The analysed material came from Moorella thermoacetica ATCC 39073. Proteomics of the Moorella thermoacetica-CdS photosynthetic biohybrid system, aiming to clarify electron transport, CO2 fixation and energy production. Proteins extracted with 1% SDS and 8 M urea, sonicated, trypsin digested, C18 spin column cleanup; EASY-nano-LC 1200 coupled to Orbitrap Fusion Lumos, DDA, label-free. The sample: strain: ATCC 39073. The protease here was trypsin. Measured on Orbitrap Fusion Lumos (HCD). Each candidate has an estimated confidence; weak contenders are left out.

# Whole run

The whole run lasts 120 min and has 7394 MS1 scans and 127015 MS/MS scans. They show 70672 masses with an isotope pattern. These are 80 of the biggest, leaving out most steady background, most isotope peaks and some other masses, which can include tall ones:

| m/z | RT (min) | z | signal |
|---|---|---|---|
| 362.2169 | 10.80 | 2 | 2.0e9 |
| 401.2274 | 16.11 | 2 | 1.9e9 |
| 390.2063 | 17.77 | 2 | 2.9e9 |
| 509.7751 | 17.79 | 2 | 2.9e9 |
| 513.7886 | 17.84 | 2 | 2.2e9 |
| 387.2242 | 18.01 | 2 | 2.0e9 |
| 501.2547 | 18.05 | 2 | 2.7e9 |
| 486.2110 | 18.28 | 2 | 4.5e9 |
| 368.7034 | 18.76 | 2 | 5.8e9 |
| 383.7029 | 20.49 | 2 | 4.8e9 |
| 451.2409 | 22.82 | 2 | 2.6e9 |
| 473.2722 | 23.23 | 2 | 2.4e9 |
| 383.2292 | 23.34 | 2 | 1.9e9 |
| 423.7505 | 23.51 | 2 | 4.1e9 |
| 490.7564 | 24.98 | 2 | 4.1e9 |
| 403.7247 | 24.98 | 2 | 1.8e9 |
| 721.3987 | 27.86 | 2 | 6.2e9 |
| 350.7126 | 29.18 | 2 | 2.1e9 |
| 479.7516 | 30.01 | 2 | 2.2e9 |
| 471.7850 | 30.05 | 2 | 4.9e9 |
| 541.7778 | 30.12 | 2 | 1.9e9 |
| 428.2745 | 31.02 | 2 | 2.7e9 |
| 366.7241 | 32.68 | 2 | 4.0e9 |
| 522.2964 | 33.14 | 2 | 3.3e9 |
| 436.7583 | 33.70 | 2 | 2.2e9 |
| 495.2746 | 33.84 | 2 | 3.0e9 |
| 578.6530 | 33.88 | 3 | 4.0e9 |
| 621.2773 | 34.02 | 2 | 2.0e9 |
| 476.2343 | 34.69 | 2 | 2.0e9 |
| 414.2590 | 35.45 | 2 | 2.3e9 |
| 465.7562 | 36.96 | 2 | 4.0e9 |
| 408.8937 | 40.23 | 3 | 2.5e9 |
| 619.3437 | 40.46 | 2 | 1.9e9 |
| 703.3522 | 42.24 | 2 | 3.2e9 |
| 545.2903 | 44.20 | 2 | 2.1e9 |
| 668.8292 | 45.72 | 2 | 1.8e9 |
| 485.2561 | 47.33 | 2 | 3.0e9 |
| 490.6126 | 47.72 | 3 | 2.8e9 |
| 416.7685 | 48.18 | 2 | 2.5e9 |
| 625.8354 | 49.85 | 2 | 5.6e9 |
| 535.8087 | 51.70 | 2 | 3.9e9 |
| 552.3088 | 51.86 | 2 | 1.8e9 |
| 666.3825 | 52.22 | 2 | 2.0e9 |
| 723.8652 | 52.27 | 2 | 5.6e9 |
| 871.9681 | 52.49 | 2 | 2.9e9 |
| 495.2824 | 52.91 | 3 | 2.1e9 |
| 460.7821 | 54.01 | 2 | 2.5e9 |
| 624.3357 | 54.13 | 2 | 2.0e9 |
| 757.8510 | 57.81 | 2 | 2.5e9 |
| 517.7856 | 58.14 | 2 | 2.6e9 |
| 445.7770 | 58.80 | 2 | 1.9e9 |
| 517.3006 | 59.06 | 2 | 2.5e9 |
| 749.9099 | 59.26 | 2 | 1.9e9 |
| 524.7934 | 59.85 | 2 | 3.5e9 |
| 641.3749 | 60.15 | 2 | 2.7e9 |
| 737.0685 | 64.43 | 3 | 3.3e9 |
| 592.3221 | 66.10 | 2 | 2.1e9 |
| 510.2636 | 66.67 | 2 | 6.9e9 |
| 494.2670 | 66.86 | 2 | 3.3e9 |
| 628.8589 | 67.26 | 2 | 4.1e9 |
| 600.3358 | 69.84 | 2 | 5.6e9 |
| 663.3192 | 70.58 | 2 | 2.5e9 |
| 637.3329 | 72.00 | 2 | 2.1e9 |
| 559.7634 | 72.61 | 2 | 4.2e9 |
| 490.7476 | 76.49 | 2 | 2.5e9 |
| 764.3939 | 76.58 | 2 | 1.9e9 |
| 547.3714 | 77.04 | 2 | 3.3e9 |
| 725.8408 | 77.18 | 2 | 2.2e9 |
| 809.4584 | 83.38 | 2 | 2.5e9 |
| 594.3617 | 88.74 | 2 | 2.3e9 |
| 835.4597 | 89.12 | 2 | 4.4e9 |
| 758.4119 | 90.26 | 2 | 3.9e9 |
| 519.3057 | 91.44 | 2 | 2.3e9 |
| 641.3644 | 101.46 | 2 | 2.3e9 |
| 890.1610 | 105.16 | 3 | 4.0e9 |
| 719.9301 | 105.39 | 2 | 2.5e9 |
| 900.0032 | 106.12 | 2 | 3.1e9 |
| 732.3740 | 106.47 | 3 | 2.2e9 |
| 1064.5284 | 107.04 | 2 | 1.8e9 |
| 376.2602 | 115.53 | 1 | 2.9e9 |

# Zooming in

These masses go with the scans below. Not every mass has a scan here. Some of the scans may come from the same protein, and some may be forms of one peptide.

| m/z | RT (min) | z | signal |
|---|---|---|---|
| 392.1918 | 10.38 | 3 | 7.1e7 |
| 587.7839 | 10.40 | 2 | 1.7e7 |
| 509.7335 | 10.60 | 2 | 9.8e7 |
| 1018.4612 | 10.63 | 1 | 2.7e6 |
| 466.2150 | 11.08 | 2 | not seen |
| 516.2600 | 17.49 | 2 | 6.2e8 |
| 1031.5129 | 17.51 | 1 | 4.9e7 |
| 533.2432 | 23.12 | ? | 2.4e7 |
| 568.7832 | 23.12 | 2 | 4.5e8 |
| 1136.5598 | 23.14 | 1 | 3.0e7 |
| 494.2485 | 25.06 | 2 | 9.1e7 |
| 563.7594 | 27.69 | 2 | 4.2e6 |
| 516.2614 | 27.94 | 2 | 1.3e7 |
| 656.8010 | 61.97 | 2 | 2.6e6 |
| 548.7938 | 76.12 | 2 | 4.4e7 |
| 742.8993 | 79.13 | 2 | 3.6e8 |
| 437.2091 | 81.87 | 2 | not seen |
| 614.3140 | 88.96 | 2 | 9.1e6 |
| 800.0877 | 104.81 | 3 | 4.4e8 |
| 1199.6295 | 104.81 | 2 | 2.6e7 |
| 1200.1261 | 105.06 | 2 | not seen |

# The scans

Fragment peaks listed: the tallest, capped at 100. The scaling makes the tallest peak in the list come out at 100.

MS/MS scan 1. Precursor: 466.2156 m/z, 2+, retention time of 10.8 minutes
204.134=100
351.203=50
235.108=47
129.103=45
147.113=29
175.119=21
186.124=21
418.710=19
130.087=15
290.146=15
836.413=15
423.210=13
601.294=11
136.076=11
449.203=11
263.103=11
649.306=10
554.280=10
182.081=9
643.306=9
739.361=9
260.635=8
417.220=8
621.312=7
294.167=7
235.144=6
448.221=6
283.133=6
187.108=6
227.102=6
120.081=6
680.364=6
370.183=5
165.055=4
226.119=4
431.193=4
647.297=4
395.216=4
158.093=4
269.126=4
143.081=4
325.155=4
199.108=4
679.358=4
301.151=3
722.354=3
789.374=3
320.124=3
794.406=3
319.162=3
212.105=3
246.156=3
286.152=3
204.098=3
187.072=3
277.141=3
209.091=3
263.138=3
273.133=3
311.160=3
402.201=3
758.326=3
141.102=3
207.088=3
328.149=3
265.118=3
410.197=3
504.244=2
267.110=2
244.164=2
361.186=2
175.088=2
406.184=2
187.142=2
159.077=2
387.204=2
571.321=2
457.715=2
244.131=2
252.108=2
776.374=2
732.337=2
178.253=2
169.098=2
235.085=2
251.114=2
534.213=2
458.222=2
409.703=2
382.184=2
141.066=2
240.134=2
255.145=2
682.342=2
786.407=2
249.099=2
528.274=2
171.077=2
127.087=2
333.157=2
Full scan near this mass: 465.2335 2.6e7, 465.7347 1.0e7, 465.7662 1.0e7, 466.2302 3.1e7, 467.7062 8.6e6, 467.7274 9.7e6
Peptide call: RHEPETY
Estimated probability: 75%
Peak identities:
y1	182.081
y2	283.133
b2	294.167
b3	423.210
b4^2	260.635
b5	649.306
b5^2	325.155
y2-18	265.118
b2-17	277.141
b3-17	406.184
b6-18	732.337
a3	395.216
a5	621.312
imm(Y)	136.076

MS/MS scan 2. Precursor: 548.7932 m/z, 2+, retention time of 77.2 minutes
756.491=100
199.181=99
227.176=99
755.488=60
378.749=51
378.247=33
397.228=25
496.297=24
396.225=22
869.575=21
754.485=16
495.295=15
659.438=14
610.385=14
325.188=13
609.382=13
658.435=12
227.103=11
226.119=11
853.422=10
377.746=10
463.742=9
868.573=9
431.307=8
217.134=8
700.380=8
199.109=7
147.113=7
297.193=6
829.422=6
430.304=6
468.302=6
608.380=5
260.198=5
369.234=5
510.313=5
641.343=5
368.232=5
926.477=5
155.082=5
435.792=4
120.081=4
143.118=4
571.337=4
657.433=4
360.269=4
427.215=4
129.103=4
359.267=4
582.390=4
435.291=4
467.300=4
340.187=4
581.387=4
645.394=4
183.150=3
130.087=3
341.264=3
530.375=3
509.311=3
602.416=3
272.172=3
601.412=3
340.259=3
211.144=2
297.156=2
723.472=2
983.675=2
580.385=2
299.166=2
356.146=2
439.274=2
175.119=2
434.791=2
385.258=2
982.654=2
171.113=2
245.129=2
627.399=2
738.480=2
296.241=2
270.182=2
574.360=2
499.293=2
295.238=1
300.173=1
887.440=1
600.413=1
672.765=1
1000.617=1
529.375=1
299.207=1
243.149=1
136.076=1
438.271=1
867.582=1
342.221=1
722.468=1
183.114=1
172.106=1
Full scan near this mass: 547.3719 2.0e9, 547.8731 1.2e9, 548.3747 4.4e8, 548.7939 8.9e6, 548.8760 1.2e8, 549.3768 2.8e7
Peptide call: GLPEEWLPR
Estimated probability: 90%
Peak identities:
y1	175.119
y2	272.172
y3	385.258
y4	571.337
y5	700.380
y6	829.422
y7	926.477
y7^2	463.742
b2	171.113
y3-17	368.232
a2	143.118

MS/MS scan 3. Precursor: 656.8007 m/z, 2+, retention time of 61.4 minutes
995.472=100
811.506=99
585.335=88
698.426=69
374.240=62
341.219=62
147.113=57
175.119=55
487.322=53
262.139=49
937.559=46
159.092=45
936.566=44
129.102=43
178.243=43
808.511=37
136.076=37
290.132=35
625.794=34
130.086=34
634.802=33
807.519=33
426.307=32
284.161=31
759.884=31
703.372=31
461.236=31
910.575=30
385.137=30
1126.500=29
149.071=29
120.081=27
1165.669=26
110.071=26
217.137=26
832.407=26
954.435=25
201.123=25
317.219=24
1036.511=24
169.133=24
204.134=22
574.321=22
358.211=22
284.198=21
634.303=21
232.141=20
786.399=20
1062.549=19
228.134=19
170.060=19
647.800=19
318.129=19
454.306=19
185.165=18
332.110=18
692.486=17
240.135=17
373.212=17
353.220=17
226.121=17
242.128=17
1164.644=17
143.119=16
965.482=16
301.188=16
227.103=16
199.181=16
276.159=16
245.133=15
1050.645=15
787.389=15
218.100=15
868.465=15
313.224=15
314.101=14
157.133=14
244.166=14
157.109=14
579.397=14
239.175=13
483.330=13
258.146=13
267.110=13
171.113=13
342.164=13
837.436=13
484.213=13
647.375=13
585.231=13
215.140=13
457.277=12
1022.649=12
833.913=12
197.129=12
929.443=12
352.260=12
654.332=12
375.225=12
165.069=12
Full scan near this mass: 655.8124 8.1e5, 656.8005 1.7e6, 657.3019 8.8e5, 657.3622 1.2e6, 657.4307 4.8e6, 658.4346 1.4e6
Peptide call: WMYEEIGQEK
Estimated probability: 99%
Peak identities:
y1	147.113
y2	276.159
y4	461.236
y5	574.321
y6	703.372
y7	832.407
y8	995.472
b2	318.129
y1-18	129.102
y1-17	130.086
y2-18	258.146
a2	290.132
p-18^2	647.800
imm(Y)	136.076
imm(W)	159.092

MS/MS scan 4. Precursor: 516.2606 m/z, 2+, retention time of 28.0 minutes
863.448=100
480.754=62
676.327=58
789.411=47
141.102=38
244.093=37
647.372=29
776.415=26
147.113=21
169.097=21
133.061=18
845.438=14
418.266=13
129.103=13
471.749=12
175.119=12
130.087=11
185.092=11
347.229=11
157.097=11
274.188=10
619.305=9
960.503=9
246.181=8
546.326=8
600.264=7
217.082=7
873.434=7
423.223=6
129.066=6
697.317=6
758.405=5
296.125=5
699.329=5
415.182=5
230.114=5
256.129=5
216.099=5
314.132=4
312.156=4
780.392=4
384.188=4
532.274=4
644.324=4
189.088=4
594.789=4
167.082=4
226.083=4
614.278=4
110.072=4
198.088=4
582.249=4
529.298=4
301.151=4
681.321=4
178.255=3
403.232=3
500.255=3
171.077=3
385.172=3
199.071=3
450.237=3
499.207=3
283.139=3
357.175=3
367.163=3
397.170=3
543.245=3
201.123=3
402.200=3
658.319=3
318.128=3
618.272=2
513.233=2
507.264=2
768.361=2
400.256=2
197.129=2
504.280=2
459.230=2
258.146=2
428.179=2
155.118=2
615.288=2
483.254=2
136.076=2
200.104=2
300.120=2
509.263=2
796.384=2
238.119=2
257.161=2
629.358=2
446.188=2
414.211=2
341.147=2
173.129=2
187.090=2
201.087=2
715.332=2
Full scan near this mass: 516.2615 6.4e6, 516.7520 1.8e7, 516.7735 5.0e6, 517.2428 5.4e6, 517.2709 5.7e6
Peptide call: NQLGSEEVR
Estimated probability: 99%
Peak identities:
y1	175.119
y2	274.188
y3	403.232
y4	532.274
y5	619.305
y6	676.327
y7	789.411
y2-17	257.161
y5-18^2	301.151
y6-18	658.319
y8-18^2	450.237
b2-17	226.083

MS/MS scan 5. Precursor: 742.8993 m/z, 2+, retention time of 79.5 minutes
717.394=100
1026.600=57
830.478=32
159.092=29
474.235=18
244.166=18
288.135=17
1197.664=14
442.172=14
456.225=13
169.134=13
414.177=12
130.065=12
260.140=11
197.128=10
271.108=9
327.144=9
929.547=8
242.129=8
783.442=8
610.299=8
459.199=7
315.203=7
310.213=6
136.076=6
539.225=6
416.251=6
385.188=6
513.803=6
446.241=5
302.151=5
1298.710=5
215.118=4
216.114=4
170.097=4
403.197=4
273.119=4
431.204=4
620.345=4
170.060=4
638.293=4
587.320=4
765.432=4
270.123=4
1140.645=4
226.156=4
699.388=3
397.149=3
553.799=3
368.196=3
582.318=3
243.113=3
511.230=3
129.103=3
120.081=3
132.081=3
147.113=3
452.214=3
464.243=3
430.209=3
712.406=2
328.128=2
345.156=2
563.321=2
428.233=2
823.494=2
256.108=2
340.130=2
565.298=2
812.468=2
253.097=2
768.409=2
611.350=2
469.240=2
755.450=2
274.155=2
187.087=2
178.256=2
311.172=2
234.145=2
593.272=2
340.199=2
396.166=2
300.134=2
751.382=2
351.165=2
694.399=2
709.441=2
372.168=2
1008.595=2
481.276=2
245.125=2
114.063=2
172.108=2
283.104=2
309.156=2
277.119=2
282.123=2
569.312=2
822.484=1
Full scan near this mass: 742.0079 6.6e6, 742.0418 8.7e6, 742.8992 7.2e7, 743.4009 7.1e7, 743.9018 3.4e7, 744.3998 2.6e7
Peptide call: WTGNPVLPGFTAPK
Estimated probability: 99%
Peak identities:
y1	147.113
y2	244.166
y3	315.203
y4	416.251
y5	563.321
y6	620.345
y7	717.394
y8	830.478
y9	929.547
y10	1026.600
y10^2	513.803
y11	1140.645
y12	1197.664
y13	1298.710
b2	288.135
b3	345.156
b4	459.199
b7	768.409
y1-18	129.103
y2-18	226.156
y7-18	699.388
y8-18	812.468
y10-18	1008.595
b2-18	270.123
b3-18	327.144
b4-17	442.172
b5-17	539.225
b6-17	638.293
b7-17	751.382
a2	260.140
a4	431.204
internal-PV-28	169.134
internal-PV	197.128
internal-TGN	273.119
internal-PGF	302.151
internal-PVL	310.213
internal-NPV	311.172
internal-GNPV	368.196
internal-PGFT	403.197
internal-PGFTA	474.235
imm(F)	120.081
imm(W)	159.092

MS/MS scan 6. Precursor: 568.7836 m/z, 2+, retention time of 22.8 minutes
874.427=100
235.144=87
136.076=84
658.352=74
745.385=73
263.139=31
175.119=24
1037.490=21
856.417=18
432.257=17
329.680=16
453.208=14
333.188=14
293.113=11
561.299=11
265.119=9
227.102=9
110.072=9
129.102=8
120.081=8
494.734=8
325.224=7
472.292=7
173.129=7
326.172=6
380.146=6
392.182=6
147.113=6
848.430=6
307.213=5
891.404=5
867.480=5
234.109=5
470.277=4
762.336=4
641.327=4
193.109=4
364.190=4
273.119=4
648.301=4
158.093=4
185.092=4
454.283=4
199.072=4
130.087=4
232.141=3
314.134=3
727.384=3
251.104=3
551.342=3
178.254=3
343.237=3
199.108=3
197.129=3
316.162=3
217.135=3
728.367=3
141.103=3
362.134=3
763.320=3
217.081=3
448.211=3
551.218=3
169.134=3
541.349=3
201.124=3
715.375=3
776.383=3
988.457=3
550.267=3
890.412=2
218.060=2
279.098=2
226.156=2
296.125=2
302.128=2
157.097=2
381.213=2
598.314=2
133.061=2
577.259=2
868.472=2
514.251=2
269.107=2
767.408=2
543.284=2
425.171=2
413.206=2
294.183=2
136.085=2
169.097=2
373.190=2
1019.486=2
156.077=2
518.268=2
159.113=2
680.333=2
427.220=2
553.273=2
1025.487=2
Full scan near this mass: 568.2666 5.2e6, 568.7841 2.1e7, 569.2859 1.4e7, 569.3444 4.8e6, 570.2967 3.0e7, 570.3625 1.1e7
Peptide call: VYESPEVTGR
Estimated probability: 99%
Peak identities:
y1	175.119
y2	232.141
y3	333.188
y4	432.257
y5	561.299
y6	658.352
y6^2	329.680
y7	745.385
y8	874.427
y9	1037.490
b2	263.139
b3	392.182
y1-17	158.093
y3-17	316.162
y5-18	543.284
y6-17	641.327
y8-18	856.417
y9-18	1019.486
a2	235.144
a3	364.190
internal-SP-28	157.097
internal-VT-28	173.129
internal-SP	185.092
internal-ES-18	199.072
internal-PE-28	199.108
internal-VT	201.124
internal-ES	217.081
internal-PE	227.102
internal-YE-28	265.119
internal-YE	293.113
internal-ESP-18	296.125
internal-ESP	314.134
internal-PEV	326.172
internal-YES-18	362.134
internal-YES	380.146
internal-SPEV	413.206
internal-PEVT	427.220
imm(Y)	136.076

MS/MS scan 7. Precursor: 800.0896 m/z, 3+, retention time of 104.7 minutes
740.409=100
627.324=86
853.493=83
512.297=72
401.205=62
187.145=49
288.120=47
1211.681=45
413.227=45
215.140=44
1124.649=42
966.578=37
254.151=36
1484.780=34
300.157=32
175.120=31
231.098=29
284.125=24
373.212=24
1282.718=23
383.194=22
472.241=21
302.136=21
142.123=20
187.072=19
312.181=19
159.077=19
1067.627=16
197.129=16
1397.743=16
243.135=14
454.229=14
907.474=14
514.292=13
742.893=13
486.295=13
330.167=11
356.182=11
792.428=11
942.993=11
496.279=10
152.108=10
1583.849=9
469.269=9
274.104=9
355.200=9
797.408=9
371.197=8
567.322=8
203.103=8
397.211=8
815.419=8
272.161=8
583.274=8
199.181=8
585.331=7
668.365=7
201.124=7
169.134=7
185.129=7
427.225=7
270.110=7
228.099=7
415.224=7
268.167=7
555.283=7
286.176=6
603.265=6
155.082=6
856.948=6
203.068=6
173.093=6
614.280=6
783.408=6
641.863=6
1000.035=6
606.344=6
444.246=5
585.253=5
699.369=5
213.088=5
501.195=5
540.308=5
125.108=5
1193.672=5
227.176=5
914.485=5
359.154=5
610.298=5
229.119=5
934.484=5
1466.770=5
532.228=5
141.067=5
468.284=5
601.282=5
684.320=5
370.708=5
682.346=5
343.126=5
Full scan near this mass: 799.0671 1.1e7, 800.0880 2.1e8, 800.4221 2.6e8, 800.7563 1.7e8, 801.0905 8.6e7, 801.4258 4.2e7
Peptide call: LTGELATEVSDASGTLLLDVTHR
Estimated probability: 99%
Peak identities:
y1	175.120
y2	312.181
y3	413.227
y4	512.297
y5	627.324
y6	740.409
y6^2	370.708
y7	853.493
y8	966.578
y9	1067.627
y10	1124.649
y11	1211.681
y11^2	606.344
y12	1282.718
y12^2	641.863
y13	1397.743
y14	1484.780
y14^2	742.893
y15	1583.849
y15^2	792.428
y16^2	856.948
y17^2	907.474
y18^2	942.993
b2	215.140
b3	272.161
b4	401.205
b5	514.292
b6	585.331
b8	815.419
b9	914.485
y5-17	610.298
y11-18	1193.672
y14-18	1466.770
y18-17^2	934.484
b2-18	197.129
b3-18	254.151
b4-18	383.194
b5-18	496.279
b6-18	567.322
b7-18	668.365
b8-18	797.408
a2	187.145
a4	373.212
a5	486.295
internal-TG-18	141.067
internal-AT-18	155.082
internal-TG	159.077
internal-AT	173.093
internal-LA	185.129
internal-GE	187.072
internal-LL-28	199.181
internal-VT	201.124
internal-SD	203.068
internal-TE-28	203.103
internal-TE-18	213.088
internal-LL	227.176
internal-EV	229.119
internal-TE	231.098
internal-EL	243.135
internal-LAT-18	268.167
internal-TGE-18	270.110
internal-SDA	274.104
internal-ATE-18	284.125
internal-LAT	286.176
internal-TGE	288.120
internal-GEL	300.157
internal-ATE	302.136
internal-TEV	330.167
internal-GELA	371.197
internal-ELAT	415.224

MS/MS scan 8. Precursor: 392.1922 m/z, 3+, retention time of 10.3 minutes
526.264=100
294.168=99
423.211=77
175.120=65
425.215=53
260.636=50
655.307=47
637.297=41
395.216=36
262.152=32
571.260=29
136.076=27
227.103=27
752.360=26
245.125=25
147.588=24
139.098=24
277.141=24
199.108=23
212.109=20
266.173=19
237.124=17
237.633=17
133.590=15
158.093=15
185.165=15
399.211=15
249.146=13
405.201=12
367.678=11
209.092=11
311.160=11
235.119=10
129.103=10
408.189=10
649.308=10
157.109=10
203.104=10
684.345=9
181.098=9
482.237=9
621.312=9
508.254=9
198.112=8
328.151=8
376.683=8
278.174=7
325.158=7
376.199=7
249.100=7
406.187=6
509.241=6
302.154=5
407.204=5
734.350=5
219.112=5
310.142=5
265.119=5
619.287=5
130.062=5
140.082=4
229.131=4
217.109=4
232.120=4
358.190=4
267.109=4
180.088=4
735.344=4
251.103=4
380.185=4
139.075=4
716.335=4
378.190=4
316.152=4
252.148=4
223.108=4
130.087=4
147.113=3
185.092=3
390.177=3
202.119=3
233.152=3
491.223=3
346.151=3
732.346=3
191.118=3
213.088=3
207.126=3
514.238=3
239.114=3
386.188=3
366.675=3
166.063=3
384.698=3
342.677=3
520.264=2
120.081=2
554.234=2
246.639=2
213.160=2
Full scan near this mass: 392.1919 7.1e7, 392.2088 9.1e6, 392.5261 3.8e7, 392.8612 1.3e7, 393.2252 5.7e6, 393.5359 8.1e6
Peptide call: RHEPETYSR
Estimated probability: 99%
Peak identities:
y1	175.120
y2	262.152
y3	425.215
y4	526.264
y5	655.307
y6	752.360
y6^2	376.683
b2	294.168
b2^2	147.588
b3	423.211
b3^2	212.109
b4	520.264
b4^2	260.636
b5	649.308
b5^2	325.158
y1-18	157.109
y1-17	158.093
y2-17	245.125
y3-18	407.204
y3-17	408.189
y4-18	508.254
y4-17	509.241
y5-18	637.297
y6-18	734.350
y6-18^2	367.678
b2-17	277.141
b2-17^2	139.075
b3-18	405.201
b3-17	406.187
b3-18^2	203.104
b5-18^2	316.152
b6-18	732.346
b6-18^2	366.675
a2	266.173
a3	395.216
a5	621.312
p-18^3	386.188
internal-EP-28	199.108
internal-EP-18	209.092
internal-YS-28	223.108
internal-EP	227.103
internal-TY-28	237.124
internal-HE-28	239.114
internal-HE-18	249.100
internal-YS	251.103
internal-TY	265.119
internal-HE	267.109
internal-PET-18	310.142
internal-PET	328.151
imm(Y)	136.076

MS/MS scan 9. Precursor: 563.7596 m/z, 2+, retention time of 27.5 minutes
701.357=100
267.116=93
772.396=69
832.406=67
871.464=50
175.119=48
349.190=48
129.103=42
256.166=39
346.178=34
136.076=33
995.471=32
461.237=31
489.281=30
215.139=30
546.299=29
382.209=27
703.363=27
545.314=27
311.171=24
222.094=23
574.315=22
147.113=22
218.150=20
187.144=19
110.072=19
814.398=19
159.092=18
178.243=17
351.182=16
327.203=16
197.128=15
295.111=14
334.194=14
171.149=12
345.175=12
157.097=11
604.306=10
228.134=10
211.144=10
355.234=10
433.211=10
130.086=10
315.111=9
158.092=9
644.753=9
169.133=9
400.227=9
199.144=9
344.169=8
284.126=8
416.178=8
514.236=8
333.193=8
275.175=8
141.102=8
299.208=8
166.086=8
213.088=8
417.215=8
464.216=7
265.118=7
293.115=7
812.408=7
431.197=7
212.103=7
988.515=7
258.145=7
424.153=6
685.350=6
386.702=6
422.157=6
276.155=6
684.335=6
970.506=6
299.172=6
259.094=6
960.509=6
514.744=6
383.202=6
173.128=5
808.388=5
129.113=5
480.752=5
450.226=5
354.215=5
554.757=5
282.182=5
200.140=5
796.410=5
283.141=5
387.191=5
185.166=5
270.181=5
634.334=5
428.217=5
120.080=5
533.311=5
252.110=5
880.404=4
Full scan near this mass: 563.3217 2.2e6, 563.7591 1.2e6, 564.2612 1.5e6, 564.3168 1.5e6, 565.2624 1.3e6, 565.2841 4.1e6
Compared with scan 3, this peptide measures about 186.08 Da lighter. Shared peaks include scan 3's y1, y2, y4, y5, y6, y7 and y8.
Peptide call: MYEEIGQEK
Estimated probability: 99%
Peak identities:
y1	147.113
y2	276.155
y4	461.237
y5	574.315
y6	703.363
y7	832.406
y8	995.471
b2	295.111
b3	424.153
y1-18	129.103
y1-17	130.086
y2-18	258.145
y3-17	387.191
y6-18	685.350
y7-18	814.398
a2	267.116
p-18^2	554.757
internal-IGQ	299.172
internal-YEE	422.157
internal-EIGQ	428.217
imm(Y)	136.076

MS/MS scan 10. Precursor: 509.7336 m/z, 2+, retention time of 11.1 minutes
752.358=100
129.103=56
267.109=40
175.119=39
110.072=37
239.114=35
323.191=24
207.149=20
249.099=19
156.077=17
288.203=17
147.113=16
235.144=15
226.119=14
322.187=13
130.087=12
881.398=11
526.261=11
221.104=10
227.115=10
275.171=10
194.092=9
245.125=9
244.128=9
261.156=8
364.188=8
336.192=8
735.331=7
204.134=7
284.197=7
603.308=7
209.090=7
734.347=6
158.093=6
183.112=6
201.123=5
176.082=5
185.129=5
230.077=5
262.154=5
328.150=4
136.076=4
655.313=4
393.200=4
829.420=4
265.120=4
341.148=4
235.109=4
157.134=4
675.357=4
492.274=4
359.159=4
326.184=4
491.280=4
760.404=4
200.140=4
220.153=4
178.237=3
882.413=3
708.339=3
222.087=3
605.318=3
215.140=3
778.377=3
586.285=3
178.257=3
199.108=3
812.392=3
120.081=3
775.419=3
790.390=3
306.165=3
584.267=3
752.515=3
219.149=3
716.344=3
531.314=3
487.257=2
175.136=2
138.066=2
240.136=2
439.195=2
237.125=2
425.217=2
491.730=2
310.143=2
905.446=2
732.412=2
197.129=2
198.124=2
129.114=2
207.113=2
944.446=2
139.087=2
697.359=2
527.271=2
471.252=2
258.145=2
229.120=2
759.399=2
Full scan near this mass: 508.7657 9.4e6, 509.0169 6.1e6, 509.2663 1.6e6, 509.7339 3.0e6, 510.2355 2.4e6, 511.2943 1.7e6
Against scan 8, the neutral mass is about 156.10 Da lighter. Recurring here: that scan's y1, y2, y3, y4, y5 and y6. Moved by the same mass: scan 8's b3 to 267.109 (b2 here).
Peptide call: HEPETYSR
Estimated probability: 99%
Peak identities:
y1	175.119
y2	262.154
y3	425.217
y4	526.261
y5	655.313
y5^2	328.150
y6	752.358
y7	881.398
b2	267.109
y1-17	158.093
y2-17	245.125
y6-18	734.347
y6-17	735.331
b2-18	249.099
a2	239.114
internal-TY-28	237.125
internal-TY	265.120
imm(H)	110.072
imm(R)	129.114
imm(Y)	136.076

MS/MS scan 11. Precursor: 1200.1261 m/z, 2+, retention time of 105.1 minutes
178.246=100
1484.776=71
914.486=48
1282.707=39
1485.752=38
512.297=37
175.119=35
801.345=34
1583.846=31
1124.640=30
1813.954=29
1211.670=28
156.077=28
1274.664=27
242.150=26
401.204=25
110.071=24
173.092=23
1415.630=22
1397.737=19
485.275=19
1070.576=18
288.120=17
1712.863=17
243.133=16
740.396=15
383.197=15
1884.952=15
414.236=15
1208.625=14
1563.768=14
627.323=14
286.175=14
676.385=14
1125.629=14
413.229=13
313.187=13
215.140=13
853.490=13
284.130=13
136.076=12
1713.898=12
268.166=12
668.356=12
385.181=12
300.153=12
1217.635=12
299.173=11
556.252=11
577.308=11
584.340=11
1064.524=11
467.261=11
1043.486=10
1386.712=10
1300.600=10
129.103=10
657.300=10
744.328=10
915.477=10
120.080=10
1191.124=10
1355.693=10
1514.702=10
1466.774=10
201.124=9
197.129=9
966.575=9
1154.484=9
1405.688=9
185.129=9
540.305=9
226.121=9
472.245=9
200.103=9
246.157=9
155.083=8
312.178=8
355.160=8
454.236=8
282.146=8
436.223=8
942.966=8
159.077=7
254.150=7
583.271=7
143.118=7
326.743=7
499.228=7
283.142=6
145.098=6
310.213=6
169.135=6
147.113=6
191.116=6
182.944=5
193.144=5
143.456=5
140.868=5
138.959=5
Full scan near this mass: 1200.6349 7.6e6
Peptide call: LTGELATEVSDASGTLLLDVTHR at M+1
Estimated probability: 99%
Peak identities:
y1	175.119
y2	312.178
y3	413.229
y4	512.297
y5	627.323
y6	740.396
y7	853.490
y8	966.575
y10	1124.640
y11	1211.670
y12	1282.707
y13	1397.737
y14	1484.776
y15	1583.846
y16	1712.863
y17	1813.954
y18	1884.952
b2	215.140
b4	401.204
b9	914.486
y14-18	1466.774
b2-18	197.129
b3-18	254.150
b4-18	383.197
b7-18	668.356
p-17^2	1191.124
internal-LAT-18	268.166
internal-LAT	286.175
internal-TGE	288.120
imm(H)	110.071

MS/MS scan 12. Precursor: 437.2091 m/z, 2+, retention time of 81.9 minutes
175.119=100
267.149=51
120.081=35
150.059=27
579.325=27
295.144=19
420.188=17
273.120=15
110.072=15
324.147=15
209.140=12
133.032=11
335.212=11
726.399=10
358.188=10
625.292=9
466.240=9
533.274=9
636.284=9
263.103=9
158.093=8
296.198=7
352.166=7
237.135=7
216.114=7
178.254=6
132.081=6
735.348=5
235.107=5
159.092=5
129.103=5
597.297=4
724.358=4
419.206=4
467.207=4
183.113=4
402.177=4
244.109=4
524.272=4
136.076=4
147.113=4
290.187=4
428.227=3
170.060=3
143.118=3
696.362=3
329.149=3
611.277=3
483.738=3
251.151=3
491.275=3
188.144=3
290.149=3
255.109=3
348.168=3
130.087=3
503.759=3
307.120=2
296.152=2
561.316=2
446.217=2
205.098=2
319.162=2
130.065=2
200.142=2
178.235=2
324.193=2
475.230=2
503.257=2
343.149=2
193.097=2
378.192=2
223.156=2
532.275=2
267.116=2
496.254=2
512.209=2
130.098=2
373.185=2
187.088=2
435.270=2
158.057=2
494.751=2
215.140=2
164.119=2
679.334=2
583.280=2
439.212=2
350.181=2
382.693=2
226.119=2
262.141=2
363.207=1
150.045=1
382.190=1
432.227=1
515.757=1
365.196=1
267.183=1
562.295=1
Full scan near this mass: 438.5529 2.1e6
Peptide call: not identified

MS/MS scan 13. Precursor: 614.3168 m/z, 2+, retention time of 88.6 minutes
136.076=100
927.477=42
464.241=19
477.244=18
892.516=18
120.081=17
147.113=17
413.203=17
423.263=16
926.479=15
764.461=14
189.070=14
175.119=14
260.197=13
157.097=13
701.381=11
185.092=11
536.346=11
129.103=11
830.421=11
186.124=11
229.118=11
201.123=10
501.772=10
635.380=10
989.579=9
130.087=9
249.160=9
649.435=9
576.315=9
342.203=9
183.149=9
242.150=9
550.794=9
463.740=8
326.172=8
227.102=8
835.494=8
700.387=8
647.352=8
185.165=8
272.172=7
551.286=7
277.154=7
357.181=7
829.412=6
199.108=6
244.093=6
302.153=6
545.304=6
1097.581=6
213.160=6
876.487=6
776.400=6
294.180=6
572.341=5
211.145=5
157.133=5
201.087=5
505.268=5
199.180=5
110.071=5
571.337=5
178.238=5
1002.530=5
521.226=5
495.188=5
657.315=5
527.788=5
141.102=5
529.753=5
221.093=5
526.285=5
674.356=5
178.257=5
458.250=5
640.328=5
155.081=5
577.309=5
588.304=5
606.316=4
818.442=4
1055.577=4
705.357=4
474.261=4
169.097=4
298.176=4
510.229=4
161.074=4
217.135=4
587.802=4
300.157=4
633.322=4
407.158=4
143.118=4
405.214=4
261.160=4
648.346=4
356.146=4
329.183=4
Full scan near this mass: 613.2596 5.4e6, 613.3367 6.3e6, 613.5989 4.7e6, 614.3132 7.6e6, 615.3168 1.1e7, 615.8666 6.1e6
Relative to scan 2, this peptide measures about 131.05 Da heavier. The peaks in common include scan 2's y1, y2, y4, y5, y6, y7 and y7^2. Shifted by that mass: scan 2's b2 to 302.153 (b3 here).
Peptide call: MGLPEEWLPR
Estimated probability: 90%
Peak identities:
y1	175.119
y2	272.172
y4	571.337
y5	700.387
y6	829.412
y7	926.479
y7^2	463.740
b2	189.070
b3	302.153
a2	161.074

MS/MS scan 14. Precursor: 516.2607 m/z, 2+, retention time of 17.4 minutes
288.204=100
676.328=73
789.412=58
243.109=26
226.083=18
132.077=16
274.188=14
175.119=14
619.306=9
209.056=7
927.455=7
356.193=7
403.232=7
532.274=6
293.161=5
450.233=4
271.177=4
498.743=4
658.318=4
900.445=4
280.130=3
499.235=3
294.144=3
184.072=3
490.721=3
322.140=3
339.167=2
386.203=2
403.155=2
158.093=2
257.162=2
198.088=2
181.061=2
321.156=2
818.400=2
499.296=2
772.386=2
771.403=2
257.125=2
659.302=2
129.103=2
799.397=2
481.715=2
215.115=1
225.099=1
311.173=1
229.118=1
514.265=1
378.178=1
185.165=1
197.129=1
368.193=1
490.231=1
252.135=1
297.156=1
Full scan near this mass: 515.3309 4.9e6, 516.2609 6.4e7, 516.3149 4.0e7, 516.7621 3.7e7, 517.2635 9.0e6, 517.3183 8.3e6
The same precursor as scan 4, but 11 min earlier. The peaks in common include scan 4's y1, y2, y3, y4, y5, y6 and y7.
Peptide call: NQLGSEEVR
Estimated probability: 99%
Peak identities:
y1	175.119
y2	274.188
y3	403.232
y4	532.274
y5	619.306
y6	676.328
y7	789.412
b2	243.109
b3	356.193
y1-17	158.093
y2-17	257.162
y3-17	386.203
y4-18	514.265
y6-18	658.318
y6-17	659.302
y7-18	771.403
y7-17	772.386
y8-17	900.445
y8-18^2	450.233
b2-18	225.099
b2-17	226.083
b3-17	339.167
a2	215.115
internal-EV	229.118

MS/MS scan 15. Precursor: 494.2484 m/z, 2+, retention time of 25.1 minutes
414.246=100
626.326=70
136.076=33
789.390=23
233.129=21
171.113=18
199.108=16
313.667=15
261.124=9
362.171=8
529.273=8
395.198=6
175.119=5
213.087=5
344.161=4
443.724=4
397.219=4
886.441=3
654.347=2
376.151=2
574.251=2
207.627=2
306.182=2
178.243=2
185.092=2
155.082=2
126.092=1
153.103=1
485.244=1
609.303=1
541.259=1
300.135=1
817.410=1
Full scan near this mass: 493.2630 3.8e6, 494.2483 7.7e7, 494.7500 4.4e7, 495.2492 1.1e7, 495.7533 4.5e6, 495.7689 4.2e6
Peptide call: TPYPDPAAR
Estimated probability: 99%
Peak identities:
y1	175.119
y4	414.246
y4^2	207.627
y5	529.273
y6	626.326
y6^2	313.667
y7	789.390
y7^2	395.198
y8	886.441
y8^2	443.724
b2	199.108
b3	362.171
b5	574.251
y4-17	397.219
y6-17	609.303
b3-18	344.161
a2	171.113
p-18^2	485.244
internal-PD-28	185.092
internal-PD	213.087
internal-PY-28	233.129
internal-PY	261.124
internal-YPD	376.151
imm(Y)	136.076

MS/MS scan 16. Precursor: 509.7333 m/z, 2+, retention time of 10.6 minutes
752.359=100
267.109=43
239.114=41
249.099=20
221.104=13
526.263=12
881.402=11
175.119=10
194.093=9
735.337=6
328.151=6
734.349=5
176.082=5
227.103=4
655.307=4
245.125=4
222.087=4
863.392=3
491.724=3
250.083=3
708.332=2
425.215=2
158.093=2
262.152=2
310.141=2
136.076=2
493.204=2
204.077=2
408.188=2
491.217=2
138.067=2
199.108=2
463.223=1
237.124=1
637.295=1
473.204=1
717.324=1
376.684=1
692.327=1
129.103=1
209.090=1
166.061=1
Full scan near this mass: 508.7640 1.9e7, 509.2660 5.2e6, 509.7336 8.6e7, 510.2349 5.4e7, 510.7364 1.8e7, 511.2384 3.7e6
Same precursor as scan 10 and at about the same time. The peaks in common include scan 10's b2, y1, y2, y3, y4, y5, y6 and y7.
Peptide call: HEPETYSR
Estimated probability: 99%
Peak identities:
y1	175.119
y2	262.152
y3	425.215
y4	526.263
y5	655.307
y6	752.359
y6^2	376.684
y7	881.402
b2	267.109
b4	493.204
y1-17	158.093
y2-17	245.125
y3-17	408.188
y5-18	637.295
y6-18	734.349
y6-17	735.337
y7-18	863.392
b2-18	249.099
a2	239.114
internal-EP-28	199.108
internal-EP-18	209.090
internal-EP	227.103
internal-PET-18	310.141
internal-PET	328.151
internal-PETY	491.217
imm(Y)	136.076

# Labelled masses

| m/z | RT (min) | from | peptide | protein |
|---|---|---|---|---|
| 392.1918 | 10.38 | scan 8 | RHEPETYSR | xylB |
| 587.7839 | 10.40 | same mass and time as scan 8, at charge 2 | RHEPETYSR | xylB |
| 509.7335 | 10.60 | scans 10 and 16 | HEPETYSR | xylB |
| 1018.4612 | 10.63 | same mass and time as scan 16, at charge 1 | HEPETYSR | xylB |
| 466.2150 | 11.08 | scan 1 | RHEPETY (uncertain) | xylB, if the peptide is right |
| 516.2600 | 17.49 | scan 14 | NQLGSEEVR | xylB |
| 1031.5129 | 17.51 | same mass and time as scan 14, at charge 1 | NQLGSEEVR | xylB |
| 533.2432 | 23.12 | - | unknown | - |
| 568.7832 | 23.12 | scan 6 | VYESPEVTGR | xylB |
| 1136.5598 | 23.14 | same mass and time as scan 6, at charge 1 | VYESPEVTGR | xylB |
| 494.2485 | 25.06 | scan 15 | TPYPDPAAR | xylB |
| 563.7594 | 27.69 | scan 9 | MYEEIGQEK | xylB |
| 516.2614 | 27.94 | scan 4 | NQLGSEEVR | xylB |
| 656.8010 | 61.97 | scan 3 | WMYEEIGQEK | xylB |
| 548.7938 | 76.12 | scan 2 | GLPEEWLPR | xylB |
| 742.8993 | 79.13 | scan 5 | WTGNPVLPGFTAPK | xylB |
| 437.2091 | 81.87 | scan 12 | unknown | - |
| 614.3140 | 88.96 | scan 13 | MGLPEEWLPR | xylB |
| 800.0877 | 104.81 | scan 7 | LTGELATEVSDASGTLLLDVTHR | xylB |
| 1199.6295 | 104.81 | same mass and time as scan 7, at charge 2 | LTGELATEVSDASGTLLLDVTHR | xylB |
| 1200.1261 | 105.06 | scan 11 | LTGELATEVSDASGTLLLDVTHR at M+1 | xylB |

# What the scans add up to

- Scans 2, 3, 4, 5, 6, 7, 8, 9, 10, 11, 13, 14, 15 and 16: 11 peptides of Xylulose kinase (xylB, Q2RGW8). These scans cover residues 111-120, 124-137, 143-151, 166-188, 198-217, 310-318 and 356-364 of its 509 residues. Scan 1 may belong here too.